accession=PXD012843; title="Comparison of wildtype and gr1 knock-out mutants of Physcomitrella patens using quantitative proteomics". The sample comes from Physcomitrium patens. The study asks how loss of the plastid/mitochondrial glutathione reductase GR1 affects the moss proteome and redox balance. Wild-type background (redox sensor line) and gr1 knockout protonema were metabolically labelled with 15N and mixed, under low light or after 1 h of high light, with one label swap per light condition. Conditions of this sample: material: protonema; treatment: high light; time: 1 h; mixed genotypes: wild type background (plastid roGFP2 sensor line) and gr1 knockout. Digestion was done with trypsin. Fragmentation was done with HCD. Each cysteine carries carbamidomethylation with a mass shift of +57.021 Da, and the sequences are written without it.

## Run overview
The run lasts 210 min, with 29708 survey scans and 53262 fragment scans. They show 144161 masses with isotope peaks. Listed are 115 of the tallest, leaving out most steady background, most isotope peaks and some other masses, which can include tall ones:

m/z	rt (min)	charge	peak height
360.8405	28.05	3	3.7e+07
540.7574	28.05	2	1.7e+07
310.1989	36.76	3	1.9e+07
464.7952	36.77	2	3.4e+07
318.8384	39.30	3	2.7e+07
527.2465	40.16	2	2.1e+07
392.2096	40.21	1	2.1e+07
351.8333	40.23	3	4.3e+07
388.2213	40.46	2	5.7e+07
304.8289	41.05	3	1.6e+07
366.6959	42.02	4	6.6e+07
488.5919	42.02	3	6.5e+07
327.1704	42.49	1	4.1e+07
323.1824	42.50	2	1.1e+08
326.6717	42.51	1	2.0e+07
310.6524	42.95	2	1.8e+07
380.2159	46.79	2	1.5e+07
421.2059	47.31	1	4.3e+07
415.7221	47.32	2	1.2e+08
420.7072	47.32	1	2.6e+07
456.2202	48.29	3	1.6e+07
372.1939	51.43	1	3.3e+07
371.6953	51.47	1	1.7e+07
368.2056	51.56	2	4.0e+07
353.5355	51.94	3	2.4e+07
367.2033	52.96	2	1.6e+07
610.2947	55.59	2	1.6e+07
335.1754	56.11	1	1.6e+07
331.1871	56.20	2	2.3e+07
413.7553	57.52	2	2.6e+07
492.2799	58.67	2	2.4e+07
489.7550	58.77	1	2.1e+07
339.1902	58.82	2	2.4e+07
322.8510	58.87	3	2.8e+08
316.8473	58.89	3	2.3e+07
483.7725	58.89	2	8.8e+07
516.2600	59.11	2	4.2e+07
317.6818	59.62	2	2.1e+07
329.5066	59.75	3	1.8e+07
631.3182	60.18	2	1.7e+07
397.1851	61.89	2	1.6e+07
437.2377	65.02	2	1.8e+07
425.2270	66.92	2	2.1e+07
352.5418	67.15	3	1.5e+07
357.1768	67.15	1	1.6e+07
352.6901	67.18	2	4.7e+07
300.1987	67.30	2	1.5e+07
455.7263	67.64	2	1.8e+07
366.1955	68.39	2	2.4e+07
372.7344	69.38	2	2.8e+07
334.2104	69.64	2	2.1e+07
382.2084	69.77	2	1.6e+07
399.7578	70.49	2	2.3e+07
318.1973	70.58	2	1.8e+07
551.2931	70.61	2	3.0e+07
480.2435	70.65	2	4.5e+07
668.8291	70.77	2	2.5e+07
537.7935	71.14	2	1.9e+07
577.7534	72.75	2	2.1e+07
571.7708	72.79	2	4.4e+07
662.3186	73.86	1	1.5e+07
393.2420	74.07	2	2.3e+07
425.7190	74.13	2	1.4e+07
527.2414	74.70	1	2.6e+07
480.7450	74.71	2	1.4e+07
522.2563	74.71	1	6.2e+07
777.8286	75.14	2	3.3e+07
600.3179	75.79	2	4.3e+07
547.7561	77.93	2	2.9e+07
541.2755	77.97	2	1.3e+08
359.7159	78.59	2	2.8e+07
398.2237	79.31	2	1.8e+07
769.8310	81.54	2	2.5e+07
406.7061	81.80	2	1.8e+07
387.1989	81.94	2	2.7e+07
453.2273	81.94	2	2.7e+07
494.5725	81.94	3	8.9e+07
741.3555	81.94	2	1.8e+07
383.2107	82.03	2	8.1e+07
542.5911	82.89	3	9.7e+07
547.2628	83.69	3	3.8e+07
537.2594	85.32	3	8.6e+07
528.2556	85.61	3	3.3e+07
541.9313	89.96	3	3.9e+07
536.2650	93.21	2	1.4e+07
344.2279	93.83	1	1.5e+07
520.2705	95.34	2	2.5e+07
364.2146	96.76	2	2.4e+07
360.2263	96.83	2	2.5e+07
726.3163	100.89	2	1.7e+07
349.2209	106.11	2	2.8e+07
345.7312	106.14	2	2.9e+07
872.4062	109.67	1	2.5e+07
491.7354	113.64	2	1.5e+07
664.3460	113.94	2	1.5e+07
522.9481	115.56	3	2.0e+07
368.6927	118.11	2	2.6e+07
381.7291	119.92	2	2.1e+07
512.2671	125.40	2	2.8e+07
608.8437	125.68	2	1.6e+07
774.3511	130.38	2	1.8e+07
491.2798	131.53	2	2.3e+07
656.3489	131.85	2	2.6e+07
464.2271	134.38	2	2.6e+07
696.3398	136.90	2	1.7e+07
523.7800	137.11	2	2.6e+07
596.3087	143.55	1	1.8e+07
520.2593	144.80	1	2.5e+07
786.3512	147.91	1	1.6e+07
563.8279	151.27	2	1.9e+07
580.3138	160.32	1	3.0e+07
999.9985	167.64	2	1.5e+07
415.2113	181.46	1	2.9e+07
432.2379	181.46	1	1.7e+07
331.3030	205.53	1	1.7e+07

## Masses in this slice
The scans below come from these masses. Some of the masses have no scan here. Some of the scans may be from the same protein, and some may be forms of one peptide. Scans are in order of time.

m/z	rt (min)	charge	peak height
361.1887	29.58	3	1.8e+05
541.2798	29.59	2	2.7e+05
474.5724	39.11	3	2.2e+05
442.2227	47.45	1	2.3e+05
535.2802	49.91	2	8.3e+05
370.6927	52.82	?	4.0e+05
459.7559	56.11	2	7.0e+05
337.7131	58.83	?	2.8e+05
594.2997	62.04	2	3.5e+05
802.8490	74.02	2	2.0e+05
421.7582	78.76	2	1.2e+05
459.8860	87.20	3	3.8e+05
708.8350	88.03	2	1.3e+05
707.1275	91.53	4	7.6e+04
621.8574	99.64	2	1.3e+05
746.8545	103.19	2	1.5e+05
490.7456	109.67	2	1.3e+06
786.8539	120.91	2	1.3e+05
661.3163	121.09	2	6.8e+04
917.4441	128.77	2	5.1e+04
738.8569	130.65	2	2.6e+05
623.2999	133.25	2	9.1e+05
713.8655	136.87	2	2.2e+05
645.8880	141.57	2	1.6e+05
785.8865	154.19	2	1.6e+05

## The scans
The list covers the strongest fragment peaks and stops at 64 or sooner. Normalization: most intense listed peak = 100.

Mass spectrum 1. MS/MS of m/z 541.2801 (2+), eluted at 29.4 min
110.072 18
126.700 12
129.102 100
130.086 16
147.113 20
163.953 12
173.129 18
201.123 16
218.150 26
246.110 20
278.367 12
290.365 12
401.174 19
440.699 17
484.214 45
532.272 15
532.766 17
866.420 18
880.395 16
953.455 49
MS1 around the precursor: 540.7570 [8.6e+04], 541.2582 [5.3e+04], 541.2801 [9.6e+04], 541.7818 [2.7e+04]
Rank 1: KSEETFAAAK
Probability: 90%
Peak identities: 147.113 = y1 +K | 218.150 = y2 +A | 866.420 = y8 | 953.455 = y9 +S | 129.102 = y1-H2O | 130.086 = y1-NH3 | 201.123 = y2-NH3 | 532.272 = precursor-H2O^2+ | 532.766 = precursor-NH3^2+

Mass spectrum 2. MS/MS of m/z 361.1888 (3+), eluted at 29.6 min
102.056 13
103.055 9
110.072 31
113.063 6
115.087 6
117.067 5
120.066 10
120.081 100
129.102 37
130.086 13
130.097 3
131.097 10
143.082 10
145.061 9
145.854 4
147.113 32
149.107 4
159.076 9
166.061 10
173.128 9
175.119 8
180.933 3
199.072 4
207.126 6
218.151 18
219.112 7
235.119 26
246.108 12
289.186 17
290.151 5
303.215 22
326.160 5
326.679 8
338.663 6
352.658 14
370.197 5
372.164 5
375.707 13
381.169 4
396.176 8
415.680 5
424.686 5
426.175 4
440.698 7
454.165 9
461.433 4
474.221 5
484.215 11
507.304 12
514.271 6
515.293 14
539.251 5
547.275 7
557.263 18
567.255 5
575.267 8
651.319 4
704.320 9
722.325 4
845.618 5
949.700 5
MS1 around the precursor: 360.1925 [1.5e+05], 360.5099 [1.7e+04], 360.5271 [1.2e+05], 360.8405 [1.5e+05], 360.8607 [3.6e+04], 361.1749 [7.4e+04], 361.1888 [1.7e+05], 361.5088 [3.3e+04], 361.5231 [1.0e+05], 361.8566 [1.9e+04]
Rank 1: KSEETFAAAK
Probability: 99%
Peak identities: 147.113 = y1 +K | 218.151 = y2 +A | 289.186 = y3 +A | 474.221 = b4 | 575.267 = b5 +T | 722.325 = b6 +F | 129.102 = y1-H2O | 130.086 = y1-NH3 | 557.263 = b5-H2O | 704.320 = b6-H2O | 547.275 = a5 | 290.151 = internal FAA | 102.056 = imm(E) | 120.081 = imm(F)

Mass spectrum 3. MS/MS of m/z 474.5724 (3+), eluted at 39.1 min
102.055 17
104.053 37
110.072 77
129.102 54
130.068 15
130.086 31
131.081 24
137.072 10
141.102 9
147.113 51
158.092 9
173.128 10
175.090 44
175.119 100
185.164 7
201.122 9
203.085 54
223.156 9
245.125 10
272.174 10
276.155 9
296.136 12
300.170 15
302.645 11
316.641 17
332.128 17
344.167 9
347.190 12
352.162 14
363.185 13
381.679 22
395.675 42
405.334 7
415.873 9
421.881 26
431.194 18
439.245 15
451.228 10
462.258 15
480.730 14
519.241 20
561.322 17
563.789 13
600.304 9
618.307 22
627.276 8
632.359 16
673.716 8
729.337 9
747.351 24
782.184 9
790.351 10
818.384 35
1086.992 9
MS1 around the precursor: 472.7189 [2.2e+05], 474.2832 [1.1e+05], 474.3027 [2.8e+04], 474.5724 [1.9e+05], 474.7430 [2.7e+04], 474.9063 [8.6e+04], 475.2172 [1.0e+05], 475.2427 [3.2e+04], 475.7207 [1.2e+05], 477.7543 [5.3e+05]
Rank 1: SAHLEDHAVVSEK
Probability: 99%
Peak identities: 147.113 = y1 +K | 276.155 = y2 +E | 363.185 = y3 +S | 462.258 = y4 +V | 561.322 = y5 +V | 632.359 = y6 +A | 563.789 = y10^2+ | 421.881 = y11^3+ +H | 296.136 = b3 +SAH | 790.351 = b7 | 395.675 = b7^2+ | 431.194 = b8^2+ +A | 480.730 = b9^2+ +V | 129.102 = y1-H2O | 130.086 = y1-NH3 | 130.068 = y2-NH3^2+ | 131.081 = a2 | 451.228 = internal AHLE | 102.055 = imm(E) | 110.072 = imm(H)
Probably mixed in: MAEVGDEAK (2+), giving 203.085 = b2 | 332.128 = b3 | 347.190 = y3 | 519.241 = y5 | 618.307 = y6 | 747.351 = y7 | 818.384 = y8

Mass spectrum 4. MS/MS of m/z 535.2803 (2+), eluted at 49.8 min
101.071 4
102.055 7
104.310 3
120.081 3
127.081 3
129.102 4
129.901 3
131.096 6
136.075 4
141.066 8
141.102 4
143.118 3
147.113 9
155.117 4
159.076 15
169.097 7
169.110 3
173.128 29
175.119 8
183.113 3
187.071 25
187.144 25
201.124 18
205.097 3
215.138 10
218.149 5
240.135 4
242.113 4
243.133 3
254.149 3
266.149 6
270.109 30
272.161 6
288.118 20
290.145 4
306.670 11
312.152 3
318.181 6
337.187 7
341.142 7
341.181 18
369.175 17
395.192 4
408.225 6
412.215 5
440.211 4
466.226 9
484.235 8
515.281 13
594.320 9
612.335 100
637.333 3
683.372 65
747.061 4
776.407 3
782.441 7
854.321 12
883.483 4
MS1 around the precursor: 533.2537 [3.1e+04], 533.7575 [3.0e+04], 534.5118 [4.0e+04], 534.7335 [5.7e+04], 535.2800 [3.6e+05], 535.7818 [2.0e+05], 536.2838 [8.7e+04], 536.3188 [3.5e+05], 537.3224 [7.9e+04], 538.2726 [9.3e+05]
Rank 1: GETVAPPAAEK
Probability: 98%
Peak identities: 147.113 = y1 +K | 515.281 = y5 | 612.335 = y6 +P | 306.670 = y6^2+ | 683.372 = y7 +A | 782.441 = y8 +V | 883.483 = y9 +T | 187.071 = b2 +GE | 288.118 = b3 +T | 129.102 = y1-H2O | 594.320 = y6-H2O | 270.109 = b3-H2O | 369.175 = b4-H2O | 440.211 = b5-H2O | 159.076 = a2 | 141.102 = internal AP-CO | 169.097 = internal AP | 173.128 = internal TV-CO | 183.113 = internal TV-H2O | 201.124 = internal TV | 240.135 = internal PAA | 254.149 = internal TVA-H2O | 266.149 = internal APP | 272.161 = internal TVA | 337.187 = internal APPA | 466.226 = internal PPAAE | 102.055 = imm(E)

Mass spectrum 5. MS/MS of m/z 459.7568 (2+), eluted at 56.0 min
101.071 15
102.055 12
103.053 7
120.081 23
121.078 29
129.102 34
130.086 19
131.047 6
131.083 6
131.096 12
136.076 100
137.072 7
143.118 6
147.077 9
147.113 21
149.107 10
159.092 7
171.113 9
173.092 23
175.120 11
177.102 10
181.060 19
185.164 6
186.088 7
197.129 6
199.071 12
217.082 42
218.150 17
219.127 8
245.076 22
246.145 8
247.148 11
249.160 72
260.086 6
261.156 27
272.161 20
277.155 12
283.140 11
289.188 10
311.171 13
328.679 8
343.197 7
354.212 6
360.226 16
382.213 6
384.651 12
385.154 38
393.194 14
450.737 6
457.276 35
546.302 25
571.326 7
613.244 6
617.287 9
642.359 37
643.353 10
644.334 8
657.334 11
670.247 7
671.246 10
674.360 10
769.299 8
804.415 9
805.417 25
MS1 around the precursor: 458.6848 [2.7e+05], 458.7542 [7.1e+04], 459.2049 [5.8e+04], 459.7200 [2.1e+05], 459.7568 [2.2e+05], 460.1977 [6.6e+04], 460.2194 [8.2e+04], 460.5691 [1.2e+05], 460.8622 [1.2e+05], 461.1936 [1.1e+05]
Rank 1: LYANPVNK
Probability: 99%
Peak identities: 147.113 = y1 +K | 261.156 = y2 +N | 360.226 = y3 +V | 457.276 = y4 +P | 571.326 = y5 +N | 642.359 = y6 +A | 805.417 = y7 +Y | 277.155 = b2 +LY | 129.102 = y1-H2O | 130.086 = y1-NH3 | 343.197 = y3-NH3 | 249.160 = a2 | 283.140 = internal ANP | 311.171 = internal NPV | 136.076 = imm(Y)

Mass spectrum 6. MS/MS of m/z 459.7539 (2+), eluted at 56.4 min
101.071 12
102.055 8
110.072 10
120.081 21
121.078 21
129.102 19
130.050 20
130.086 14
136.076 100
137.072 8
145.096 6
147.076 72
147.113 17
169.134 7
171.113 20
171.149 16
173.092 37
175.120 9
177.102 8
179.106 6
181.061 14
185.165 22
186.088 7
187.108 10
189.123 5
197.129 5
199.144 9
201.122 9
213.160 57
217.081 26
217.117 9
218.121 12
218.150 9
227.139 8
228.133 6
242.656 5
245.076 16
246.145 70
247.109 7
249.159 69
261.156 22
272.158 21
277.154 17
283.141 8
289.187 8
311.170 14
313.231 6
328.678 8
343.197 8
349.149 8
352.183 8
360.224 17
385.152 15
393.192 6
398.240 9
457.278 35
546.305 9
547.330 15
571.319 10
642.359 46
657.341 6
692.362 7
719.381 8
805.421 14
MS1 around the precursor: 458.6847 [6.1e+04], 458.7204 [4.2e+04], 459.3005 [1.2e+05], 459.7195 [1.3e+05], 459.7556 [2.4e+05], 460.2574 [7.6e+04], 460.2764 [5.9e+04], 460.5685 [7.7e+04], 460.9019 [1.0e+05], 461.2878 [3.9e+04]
The same precursor as scan 5 and at about the same time. Recurring here: scan 5's b2, y1, y2, y3, y4, y5, y6 and y7.
Rank 1: LYANPVNK
Probability: 99%
Peak identities: 147.113 = y1 +K | 261.156 = y2 +N | 360.224 = y3 +V | 457.278 = y4 +P | 571.319 = y5 +N | 642.359 = y6 +A | 805.421 = y7 +Y | 277.154 = b2 +LY | 129.102 = y1-H2O | 130.086 = y1-NH3 | 343.197 = y3-NH3 | 249.159 = a2 | 283.141 = internal ANP | 311.170 = internal NPV | 349.149 = internal YAN | 136.076 = imm(Y)

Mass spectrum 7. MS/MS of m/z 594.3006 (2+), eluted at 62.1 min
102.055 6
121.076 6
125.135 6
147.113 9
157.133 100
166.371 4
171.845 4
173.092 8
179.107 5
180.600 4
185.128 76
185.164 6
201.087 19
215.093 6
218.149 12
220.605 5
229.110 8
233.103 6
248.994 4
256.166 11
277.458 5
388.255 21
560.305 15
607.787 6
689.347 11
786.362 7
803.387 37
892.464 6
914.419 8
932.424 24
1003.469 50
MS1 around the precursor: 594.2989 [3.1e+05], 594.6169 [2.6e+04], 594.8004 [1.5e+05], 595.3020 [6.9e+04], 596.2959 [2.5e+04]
Rank 1: ALAENEGDGLAK
Probability: 99%
Peak identities: 147.113 = y1 +K | 218.149 = y2 +A | 388.255 = y4 +GL | 560.305 = y6 +GD | 689.347 = y7 +E | 803.387 = y8 +N | 932.424 = y9 +E | 1003.469 = y10 +A | 185.128 = b2 +AL | 256.166 = b3 +A | 786.362 = y8-NH3 | 914.419 = y9-H2O | 157.133 = a2 | 173.092 = internal AE-CO | 201.087 = internal AE | 102.055 = imm(E)

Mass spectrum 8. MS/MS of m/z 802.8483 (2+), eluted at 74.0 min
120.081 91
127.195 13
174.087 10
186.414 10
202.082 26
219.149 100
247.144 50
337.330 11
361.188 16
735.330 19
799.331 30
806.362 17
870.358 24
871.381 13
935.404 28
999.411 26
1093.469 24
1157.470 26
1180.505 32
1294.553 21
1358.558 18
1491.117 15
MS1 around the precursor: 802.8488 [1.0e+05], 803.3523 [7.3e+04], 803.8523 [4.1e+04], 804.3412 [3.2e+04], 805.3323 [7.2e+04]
Rank 1: FVNSGTEACM(ox)GM(ox)LR
Probability: 90%
Peak identities: 799.331 = y6 | 870.358 = y7 +A | 999.411 = y8 +E | 1157.470 = y10 +GT | 1358.558 = y12 +NS | 247.144 = b2 +FV | 361.188 = b3 +N | 735.330 = b7 | 806.362 = b8 +A | 935.404 = y8-CH4SO | 1093.469 = y10-CH4SO | 1180.505 = y11-CH4SO | 1294.553 = y12-CH4SO | 219.149 = a2 | 174.087 = internal NS-CO | 202.082 = internal NS | 120.081 = imm(F)

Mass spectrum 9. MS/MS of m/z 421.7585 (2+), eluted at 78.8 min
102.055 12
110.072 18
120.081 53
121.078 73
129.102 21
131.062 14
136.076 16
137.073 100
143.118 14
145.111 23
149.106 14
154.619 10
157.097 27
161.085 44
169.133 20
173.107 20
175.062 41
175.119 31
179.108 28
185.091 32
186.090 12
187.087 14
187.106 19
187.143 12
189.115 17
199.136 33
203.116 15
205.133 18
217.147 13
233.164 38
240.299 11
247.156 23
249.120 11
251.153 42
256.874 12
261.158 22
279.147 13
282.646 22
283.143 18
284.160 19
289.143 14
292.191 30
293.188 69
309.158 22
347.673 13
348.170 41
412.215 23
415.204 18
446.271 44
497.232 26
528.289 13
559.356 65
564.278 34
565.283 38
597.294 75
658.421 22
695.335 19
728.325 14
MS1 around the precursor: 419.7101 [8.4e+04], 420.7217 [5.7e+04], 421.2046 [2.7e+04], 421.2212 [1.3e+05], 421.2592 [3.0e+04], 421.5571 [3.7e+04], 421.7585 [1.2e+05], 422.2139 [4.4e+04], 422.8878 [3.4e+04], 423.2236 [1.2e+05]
Rank 1: SPVIGTLR
Probability: 95%
Peak identities: 175.119 = y1 +R | 446.271 = y4 +GTL | 559.356 = y5 +I | 658.421 = y6 +V | 185.091 = b2 +SP | 284.160 = b3 +V | 157.097 = a2

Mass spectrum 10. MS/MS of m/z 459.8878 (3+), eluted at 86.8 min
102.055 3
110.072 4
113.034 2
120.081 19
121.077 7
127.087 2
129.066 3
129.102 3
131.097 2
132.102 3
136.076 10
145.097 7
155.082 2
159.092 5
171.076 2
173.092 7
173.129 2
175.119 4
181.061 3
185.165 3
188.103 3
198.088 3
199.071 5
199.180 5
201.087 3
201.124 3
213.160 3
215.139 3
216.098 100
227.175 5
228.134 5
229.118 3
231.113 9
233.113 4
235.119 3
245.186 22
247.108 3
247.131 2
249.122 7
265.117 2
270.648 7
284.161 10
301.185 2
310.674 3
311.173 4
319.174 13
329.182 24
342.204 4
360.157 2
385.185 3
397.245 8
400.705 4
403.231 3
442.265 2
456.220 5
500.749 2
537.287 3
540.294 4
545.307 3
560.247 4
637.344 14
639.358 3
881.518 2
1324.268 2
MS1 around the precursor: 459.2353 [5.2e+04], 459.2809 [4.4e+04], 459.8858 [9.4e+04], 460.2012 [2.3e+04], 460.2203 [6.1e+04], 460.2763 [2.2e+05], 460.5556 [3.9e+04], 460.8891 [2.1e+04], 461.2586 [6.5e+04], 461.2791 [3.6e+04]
Rank 1: EFTAEYPHVER
Probability: 95%
Peak identities: 175.119 = y1 +R | 403.231 = y3 +VE | 540.294 = y4 +H | 270.648 = y4^2+ | 637.344 = y5 +P | 319.174 = y5^2+ | 400.705 = y6^2+ +Y | 500.749 = y8^2+ +AE | 456.220 = y7-H2O^2+ | 360.157 = b3-H2O | 102.055 = a1 | 249.122 = a2 | 110.072 = imm(H) | 120.081 = imm(F) | 136.076 = imm(Y)

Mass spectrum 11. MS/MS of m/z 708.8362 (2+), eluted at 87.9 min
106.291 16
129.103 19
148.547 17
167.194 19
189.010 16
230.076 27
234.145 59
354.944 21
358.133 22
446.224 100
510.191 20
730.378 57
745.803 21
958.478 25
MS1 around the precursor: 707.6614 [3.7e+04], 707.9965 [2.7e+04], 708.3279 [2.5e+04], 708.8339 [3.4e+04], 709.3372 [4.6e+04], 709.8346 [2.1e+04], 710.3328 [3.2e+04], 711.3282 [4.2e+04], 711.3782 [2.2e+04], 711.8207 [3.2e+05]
Rank 1: GADNTDLGNLPDSK
Probability: 90%
Peak identities: 234.145 = y2 +SK | 446.224 = y4 +PD | 730.378 = y7 +GNL | 958.478 = y9 +DL | 358.133 = b4 | 129.103 = y1-H2O | 230.076 = internal DN

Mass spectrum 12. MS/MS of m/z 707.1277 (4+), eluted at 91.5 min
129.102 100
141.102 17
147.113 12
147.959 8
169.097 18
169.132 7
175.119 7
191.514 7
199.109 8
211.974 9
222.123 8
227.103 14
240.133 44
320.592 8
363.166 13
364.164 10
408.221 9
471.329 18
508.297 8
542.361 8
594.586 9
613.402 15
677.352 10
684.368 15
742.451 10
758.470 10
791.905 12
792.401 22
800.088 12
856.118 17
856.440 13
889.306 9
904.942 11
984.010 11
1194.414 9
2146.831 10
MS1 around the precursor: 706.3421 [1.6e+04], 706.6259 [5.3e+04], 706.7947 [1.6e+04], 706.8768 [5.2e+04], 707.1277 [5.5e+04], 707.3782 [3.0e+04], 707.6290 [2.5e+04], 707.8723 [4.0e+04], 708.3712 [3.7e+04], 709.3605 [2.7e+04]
Rank 1: EKPAPAPKPVPEPEAALDDEEAAPVKK selected as M+2
Probability: 90%
Peak identities: 147.113 = y1 +K | 471.329 = y4 +PVK | 542.361 = y5 +A | 613.402 = y6 +A | 742.451 = y7 +E | 791.905 = y15^2+ | 856.440 = y16^2+ +E | 904.942 = y17^2+ +P | 800.088 = y23^3+ | 856.118 = y25^3+ +PA | 508.297 = b10^2+ | 129.102 = y1-H2O | 240.133 = b2-H2O | 169.097 = b3-H2O^2+ | 408.221 = b4-H2O | 792.401 = y15^2+ isotope

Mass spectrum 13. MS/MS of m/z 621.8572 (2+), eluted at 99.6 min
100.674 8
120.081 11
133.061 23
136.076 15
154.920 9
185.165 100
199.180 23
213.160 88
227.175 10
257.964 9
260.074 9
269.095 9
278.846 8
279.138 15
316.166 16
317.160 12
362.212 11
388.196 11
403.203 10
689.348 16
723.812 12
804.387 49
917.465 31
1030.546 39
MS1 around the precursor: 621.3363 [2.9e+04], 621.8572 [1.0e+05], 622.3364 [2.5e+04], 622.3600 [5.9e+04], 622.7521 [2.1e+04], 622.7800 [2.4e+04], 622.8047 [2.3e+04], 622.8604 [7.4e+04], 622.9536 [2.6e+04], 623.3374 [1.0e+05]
Rank 1: IVIIDSNGNVAK
Probability: 90%
Peak identities: 689.348 = y7 | 804.387 = y8 +D | 917.465 = y9 +I | 1030.546 = y10 +I | 213.160 = b2 +IV | 185.165 = a2 | 199.180 = internal II-CO | 227.175 = internal II

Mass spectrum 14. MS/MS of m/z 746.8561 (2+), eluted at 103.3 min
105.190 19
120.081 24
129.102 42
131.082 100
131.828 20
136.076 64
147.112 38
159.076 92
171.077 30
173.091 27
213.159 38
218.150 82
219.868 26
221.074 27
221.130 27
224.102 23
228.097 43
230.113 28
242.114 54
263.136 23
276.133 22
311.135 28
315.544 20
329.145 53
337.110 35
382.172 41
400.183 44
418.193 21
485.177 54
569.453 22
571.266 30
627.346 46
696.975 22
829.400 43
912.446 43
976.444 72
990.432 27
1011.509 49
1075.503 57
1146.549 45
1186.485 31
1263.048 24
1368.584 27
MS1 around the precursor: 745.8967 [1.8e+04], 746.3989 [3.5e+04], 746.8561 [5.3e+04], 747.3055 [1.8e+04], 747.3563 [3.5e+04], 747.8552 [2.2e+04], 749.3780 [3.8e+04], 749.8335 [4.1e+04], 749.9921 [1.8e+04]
Rank 1: SASTAVM(ox)SDYFVAK
Probability: 99%
Peak identities: 147.112 = y1 +K | 218.150 = y2 +A | 627.346 = y5 +YFV | 829.400 = y7 +SD | 976.444 = y8 +M(ox) | 1075.503 = y9 +V | 1146.549 = y10 +A | 159.076 = b2 +SA | 418.193 = b5 +STA | 129.102 = y1-H2O | 912.446 = y8-CH4SO | 1011.509 = y9-CH4SO | 228.097 = b3-H2O | 329.145 = b4-H2O | 400.183 = b5-H2O | 131.082 = a2 | 173.091 = internal TA | 120.081 = imm(F) | 136.076 = imm(Y)

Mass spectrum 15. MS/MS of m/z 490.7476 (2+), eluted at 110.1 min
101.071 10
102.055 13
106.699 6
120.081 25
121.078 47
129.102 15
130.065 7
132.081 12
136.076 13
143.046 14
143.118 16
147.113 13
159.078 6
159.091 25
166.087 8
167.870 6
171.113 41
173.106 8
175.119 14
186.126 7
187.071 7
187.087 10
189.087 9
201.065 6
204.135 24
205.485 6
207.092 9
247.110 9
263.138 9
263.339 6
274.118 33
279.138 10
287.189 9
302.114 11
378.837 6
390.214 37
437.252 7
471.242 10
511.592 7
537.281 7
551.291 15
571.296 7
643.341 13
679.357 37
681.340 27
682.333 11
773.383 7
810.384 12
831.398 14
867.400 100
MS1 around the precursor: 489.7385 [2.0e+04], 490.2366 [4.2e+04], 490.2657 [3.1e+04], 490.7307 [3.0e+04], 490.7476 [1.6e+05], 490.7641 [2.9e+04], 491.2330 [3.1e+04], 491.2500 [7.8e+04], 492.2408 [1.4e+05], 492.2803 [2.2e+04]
Rank 1: IGEGSFWGK
Probability: 99%
Peak identities: 147.113 = y1 +K | 204.135 = y2 +G | 390.214 = y3 +W | 537.281 = y4 +F | 681.340 = y6 +GS | 810.384 = y7 +E | 867.400 = y8 +G | 171.113 = b2 +IG | 129.102 = y1-H2O | 186.126 = y2-H2O | 143.118 = a2 | 159.078 = internal GE-CO | 187.071 = internal GE | 102.055 = imm(E) | 120.081 = imm(F) | 159.091 = imm(W)

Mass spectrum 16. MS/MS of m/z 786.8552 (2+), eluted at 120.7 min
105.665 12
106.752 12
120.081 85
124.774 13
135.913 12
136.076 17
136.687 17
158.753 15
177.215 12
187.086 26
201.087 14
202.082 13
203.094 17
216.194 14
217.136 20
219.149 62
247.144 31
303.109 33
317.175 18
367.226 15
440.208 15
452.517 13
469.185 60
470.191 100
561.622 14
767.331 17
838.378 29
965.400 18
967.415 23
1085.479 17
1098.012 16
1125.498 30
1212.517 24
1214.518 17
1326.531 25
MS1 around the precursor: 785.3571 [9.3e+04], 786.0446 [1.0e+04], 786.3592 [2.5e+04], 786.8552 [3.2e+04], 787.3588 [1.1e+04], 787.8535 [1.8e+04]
Compared with scan 8, the neutral mass is about 31.99 Da lighter. The peaks in common include scan 8's b2. Moved by the same mass: scan 8's y6 to 767.331, y7 to 838.378, y8 to 967.415, y10 to 1125.498.
Rank 1: FVNSGTEACMGMLR
Probability: 90%
Peak identities: 767.331 = y6 | 838.378 = y7 +A | 967.415 = y8 +E | 1125.498 = y10 +GT | 1212.517 = y11 +S | 247.144 = b2 +FV | 219.149 = a2 | 120.081 = imm(F)

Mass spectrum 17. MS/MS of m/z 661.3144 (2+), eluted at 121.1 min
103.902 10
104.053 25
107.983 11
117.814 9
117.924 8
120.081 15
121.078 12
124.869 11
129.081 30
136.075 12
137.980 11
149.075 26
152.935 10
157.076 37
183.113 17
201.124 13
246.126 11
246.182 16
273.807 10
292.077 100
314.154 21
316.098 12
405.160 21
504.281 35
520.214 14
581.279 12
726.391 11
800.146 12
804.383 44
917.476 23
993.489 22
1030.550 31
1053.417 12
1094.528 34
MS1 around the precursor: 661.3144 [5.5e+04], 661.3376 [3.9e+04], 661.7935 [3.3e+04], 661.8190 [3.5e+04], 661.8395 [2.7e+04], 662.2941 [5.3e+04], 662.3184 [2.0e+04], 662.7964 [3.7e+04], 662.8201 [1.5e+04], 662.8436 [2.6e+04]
Rank 1: MCILGENPPYK
Probability: 90%
Peak identities: 504.281 = y4 | 804.383 = y7 +GEN | 917.476 = y8 +L | 1030.550 = y9 +I | 292.077 = b2 +MC | 405.160 = b3 +I | 104.053 = imm(M) | 136.075 = imm(Y)

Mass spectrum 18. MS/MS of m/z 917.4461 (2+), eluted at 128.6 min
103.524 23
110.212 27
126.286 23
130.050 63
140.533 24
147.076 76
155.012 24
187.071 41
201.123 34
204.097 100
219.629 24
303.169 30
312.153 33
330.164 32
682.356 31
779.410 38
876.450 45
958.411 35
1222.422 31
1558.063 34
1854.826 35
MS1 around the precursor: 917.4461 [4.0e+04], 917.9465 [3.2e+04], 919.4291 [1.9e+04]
Rank 1: DLTFENTHPPPPGGAVGQ
Probability: 90%
Peak identities: 147.076 = y1 +Q | 204.097 = y2 +G | 303.169 = y3 +V | 682.356 = y8 | 779.410 = y9 +P | 876.450 = y10 +P | 330.164 = b3 +DLT | 958.411 = b8 | 130.050 = y1-NH3 | 187.071 = y2-NH3 | 312.153 = b3-H2O | 201.123 = a2

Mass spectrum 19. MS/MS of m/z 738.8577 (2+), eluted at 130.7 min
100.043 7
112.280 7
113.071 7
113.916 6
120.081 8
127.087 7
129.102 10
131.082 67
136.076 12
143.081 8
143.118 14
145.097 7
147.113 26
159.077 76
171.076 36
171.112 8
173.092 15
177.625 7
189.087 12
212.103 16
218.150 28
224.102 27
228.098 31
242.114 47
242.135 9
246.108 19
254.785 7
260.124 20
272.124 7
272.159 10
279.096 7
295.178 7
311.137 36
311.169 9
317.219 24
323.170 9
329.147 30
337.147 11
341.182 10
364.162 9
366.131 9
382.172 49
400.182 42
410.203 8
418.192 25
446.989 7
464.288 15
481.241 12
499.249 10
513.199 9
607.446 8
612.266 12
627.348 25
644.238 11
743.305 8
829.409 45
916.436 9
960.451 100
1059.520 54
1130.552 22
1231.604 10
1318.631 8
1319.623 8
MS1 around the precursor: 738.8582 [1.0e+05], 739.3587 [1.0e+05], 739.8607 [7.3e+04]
Relative to scan 14, the neutral mass is about 16.00 Da lighter. Shared peaks include scan 14's b2, b5, y1, y2, y5 and y7. Moved by the same mass: scan 14's y8 to 960.451, y9 to 1059.520, y10 to 1130.552.
Rank 1: SASTAVMSDYFVAK
Probability: 99%
Peak identities: 147.113 = y1 +K | 218.150 = y2 +A | 317.219 = y3 +V | 464.288 = y4 +F | 627.348 = y5 +Y | 829.409 = y7 +SD | 960.451 = y8 +M | 1059.520 = y9 +V | 1130.552 = y10 +A | 1231.604 = y11 +T | 1318.631 = y12 +S | 159.077 = b2 +SA | 246.108 = b3 +S | 418.192 = b5 +TA | 129.102 = y1-H2O | 228.098 = b3-H2O | 329.147 = b4-H2O | 400.182 = b5-H2O | 499.249 = b6-H2O | 131.082 = a2 | 143.118 = internal AV-CO | 145.097 = internal TA-CO | 171.076 = internal ST-H2O | 171.112 = internal AV | 173.092 = internal TA | 189.087 = internal ST | 242.114 = internal AST-H2O | 260.124 = internal AST | 272.159 = internal TAV | 279.096 = internal DY | 311.137 = internal YF | 366.131 = internal SDY | 481.241 = internal YFVA | 513.199 = internal SDYF | 120.081 = imm(F) | 136.076 = imm(Y)

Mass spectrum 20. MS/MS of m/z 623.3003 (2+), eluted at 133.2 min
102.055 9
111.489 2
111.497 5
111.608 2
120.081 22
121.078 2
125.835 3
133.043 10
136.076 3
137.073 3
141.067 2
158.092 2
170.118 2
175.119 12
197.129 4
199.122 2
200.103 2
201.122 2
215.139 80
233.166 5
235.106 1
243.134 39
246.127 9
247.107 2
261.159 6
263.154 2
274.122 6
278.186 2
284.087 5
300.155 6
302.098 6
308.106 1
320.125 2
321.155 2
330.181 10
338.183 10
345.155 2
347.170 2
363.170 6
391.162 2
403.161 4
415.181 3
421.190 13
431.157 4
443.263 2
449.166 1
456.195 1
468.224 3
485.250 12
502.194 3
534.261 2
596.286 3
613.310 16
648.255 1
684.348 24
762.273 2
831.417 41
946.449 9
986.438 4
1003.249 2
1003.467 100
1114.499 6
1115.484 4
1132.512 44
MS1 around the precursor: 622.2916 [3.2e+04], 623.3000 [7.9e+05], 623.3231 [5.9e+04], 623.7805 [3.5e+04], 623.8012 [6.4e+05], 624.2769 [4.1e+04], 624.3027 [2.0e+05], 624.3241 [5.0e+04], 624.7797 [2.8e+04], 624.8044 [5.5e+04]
Rank 1: IEGDFAQFYR
Probability: 99%
Peak identities: 175.119 = y1 +R | 338.183 = y2 +Y | 485.250 = y3 +F | 613.310 = y4 +Q | 684.348 = y5 +A | 831.417 = y6 +F | 946.449 = y7 +D | 1003.467 = y8 +G | 1132.512 = y9 +E | 243.134 = b2 +IE | 300.155 = b3 +G | 415.181 = b4 +D | 158.092 = y1-NH3 | 321.155 = y2-NH3 | 468.224 = y3-NH3 | 596.286 = y4-NH3 | 986.438 = y8-NH3 | 1114.499 = y9-H2O | 1115.484 = y9-NH3 | 215.139 = a2 | 200.103 = internal AQ | 284.087 = internal EGD-H2O | 302.098 = internal EGD | 320.125 = internal GDF | 347.170 = internal FAQ | 391.162 = internal GDFA | 449.166 = internal EGDF | 102.055 = imm(E) | 120.081 = imm(F) | 136.076 = imm(Y)

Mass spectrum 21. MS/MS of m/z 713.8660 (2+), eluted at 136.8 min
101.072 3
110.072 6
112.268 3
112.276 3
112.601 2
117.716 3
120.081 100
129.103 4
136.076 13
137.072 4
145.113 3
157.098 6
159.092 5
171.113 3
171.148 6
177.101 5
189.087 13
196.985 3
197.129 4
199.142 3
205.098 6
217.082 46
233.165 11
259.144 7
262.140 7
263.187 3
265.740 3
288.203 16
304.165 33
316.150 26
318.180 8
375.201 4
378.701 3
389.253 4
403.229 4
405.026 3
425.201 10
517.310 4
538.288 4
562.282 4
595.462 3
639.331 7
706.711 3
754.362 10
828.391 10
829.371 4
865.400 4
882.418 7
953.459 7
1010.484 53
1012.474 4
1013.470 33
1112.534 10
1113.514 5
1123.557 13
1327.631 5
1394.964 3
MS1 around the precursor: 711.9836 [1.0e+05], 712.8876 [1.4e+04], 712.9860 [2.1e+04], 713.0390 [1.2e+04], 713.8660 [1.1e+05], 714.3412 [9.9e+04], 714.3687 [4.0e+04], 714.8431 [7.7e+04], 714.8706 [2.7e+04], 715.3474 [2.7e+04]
Rank 1: VGFLGAQDTLYDK
Probability: 99%
Peak identities: 262.140 = y2 +DK | 425.201 = y3 +Y | 538.288 = y4 +L | 639.331 = y5 +T | 754.362 = y6 +D | 882.418 = y7 +Q | 953.459 = y8 +A | 1010.484 = y9 +G | 1123.557 = y10 +L | 562.282 = y10^2+ | 1327.631 = y12 +GF | 157.098 = b2 +VG | 304.165 = b3 +F | 865.400 = y7-NH3 | 129.103 = a2 | 171.113 = internal LG | 177.101 = internal GF-CO | 205.098 = internal GF | 318.180 = internal GFL | 375.201 = internal GFLG | 101.072 = imm(Q) | 120.081 = imm(F) | 136.076 = imm(Y)
Probably mixed in: SEVVGQFYDDLR (2+), giving 217.082 = b2 | 288.203 = y2 | 316.150 = b3 | 403.229 = y3 | 828.391 = y6 | 1013.470 = y8 | 1112.534 = y9

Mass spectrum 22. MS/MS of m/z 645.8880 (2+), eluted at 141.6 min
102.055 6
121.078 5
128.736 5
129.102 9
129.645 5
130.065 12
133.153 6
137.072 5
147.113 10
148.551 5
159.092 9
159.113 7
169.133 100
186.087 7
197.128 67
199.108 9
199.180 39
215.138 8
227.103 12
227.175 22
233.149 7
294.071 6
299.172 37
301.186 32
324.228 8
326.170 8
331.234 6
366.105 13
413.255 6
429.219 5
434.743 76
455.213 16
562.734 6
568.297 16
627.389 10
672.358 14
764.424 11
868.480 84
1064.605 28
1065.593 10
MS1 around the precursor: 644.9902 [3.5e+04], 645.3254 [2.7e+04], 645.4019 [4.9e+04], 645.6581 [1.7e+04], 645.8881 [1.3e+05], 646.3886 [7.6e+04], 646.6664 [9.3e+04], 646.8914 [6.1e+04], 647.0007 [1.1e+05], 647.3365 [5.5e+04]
Rank 1: ILPVPVEELPGK
Probability: 99%
Peak identities: 147.113 = y1 +K | 301.186 = y3 +PG | 672.358 = y6 +EEL | 868.480 = y8 +PV | 434.743 = y8^2+ | 1064.605 = y10 +PV | 227.175 = b2 +IL | 324.228 = b3 +P | 129.102 = y1-H2O | 199.180 = a2 | 169.133 = internal PV-CO | 197.128 = internal PV | 326.170 = internal PVE | 455.213 = internal PVEE | 568.297 = internal PVEEL | 102.055 = imm(E)

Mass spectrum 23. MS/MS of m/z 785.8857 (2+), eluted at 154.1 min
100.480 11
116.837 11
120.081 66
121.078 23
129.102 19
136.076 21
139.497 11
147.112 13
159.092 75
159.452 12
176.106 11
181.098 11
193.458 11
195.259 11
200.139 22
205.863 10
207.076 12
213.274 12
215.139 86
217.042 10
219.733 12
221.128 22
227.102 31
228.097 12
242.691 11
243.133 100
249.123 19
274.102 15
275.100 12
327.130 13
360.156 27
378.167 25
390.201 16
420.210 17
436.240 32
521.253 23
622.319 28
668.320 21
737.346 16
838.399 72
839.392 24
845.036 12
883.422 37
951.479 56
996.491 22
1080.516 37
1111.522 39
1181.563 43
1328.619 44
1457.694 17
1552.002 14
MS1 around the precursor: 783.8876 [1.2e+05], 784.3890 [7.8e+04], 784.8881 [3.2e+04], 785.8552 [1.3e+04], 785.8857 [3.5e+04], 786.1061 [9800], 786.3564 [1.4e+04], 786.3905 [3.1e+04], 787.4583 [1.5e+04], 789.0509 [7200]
Rank 1: IEFTEITDWSTTK
Probability: 99%
Peak identities: 147.112 = y1 +K | 436.240 = y4 +STT | 622.319 = y5 +W | 737.346 = y6 +D | 838.399 = y7 +T | 951.479 = y8 +I | 1080.516 = y9 +E | 1181.563 = y10 +T | 1328.619 = y11 +F | 1457.694 = y12 +E | 243.133 = b2 +IE | 390.201 = b3 +F | 129.102 = y1-H2O | 215.139 = a2 | 221.128 = internal FT-CO | 249.123 = internal FT | 360.156 = internal EFT-H2O | 378.167 = internal EFT | 120.081 = imm(F) | 159.092 = imm(W)

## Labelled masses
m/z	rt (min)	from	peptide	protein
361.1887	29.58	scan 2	KSEETFAAAK	a variant or close relative of glutamate-1-semialdehyde 2,1-aminomutase (A0A2K1J8C1)
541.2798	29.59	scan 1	KSEETFAAAK	a variant or close relative of glutamate-1-semialdehyde 2,1-aminomutase (A0A2K1J8C1)
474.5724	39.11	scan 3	SAHLEDHAVVSEK	Dihydrolipoyl dehydrogenase (A9TWX4)
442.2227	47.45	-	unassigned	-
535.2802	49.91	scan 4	GETVAPPAAEK	EF1Bgamma4
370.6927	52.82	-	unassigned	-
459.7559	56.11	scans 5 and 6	LYANPVNK	EF1Bgamma4
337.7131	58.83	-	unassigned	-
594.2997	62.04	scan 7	ALAENEGDGLAK	Dihydrolipoyl dehydrogenase (A9TWX4)
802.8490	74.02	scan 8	FVNSGTEACM(ox)GM(ox)LR	glutamate-1-semialdehyde 2,1-aminomutase (A0A2K1J8C1)
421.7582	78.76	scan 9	SPVIGTLR	Fatty acid desaturase domain-containing protein (A0A2K1JPF2)
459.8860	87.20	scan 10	EFTAEYPHVER	EF1Bgamma4
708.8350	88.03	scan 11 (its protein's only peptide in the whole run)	GADNTDLGNLPDSK	Major facilitator superfamily (MFS) profile domain-containing protein (A0A2K1JVT1) (rests on one peptide)
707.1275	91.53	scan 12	EKPAPAPKPVPEPEAALDDEEAAPVKK selected as M+2	EF1Bgamma4
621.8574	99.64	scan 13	IVIIDSNGNVAK	Rhodanese domain-containing protein (A9SZ30)
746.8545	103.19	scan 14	SASTAVM(ox)SDYFVAK	Pectinesterase (A0A2K1KJF2)
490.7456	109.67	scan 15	IGEGSFWGK	Pectinesterase (A0A2K1KJF2)
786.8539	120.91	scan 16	FVNSGTEACMGMLR	glutamate-1-semialdehyde 2,1-aminomutase (A0A2K1J8C1)
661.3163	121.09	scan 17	MCILGENPPYK	EF1Bgamma4
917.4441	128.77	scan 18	DLTFENTHPPPPGGAVGQ	Pectinesterase (A0A2K1KJF2)
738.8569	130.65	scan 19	SASTAVMSDYFVAK	Pectinesterase (A0A2K1KJF2)
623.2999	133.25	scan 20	IEGDFAQFYR	Pectinesterase (A0A2K1KJF2)
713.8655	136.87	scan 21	VGFLGAQDTLYDK	Pectinesterase (A0A2K1KJF2)
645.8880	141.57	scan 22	ILPVPVEELPGK	Rhodanese domain-containing protein (A9SZ30)
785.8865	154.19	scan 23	IEFTEITDWSTTK	EF1Bgamma4

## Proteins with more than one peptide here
- Scans 1, 2, 8 and 16: 2 peptides of glutamate-1-semialdehyde 2,1-aminomutase (LOC112293572, A0A2K1J8C1) or of its close relatives.
- Scans 3 and 7: 2 peptides of Dihydrolipoyl dehydrogenase (LOC112290022, A9TWX4). These scans cover residues 488-499 and 559-571 of its 578 residues.
- Scans 4, 5, 6, 10, 12, 17 and 23: 6 peptides of EF1Bgamma class glutathione S-transferase (EF1Bgamma4, A9T682). These scans cover residues 6-13, 29-41, 177-187, 219-229, 241-267 and 354-364 of its 428 residues.
- Scans 13 and 22: 2 peptides of Rhodanese domain-containing protein (LOC112280635, A9SZ30). These scans cover residues 296-307 and 339-350 of its 435 residues.
- Scans 14, 15, 18, 19, 20 and 21: 5 peptides of Pectinesterase (LOC112282756, A0A2K1KJF2). These scans cover residues 106-114, 151-182 and 189-211 of its 367 residues.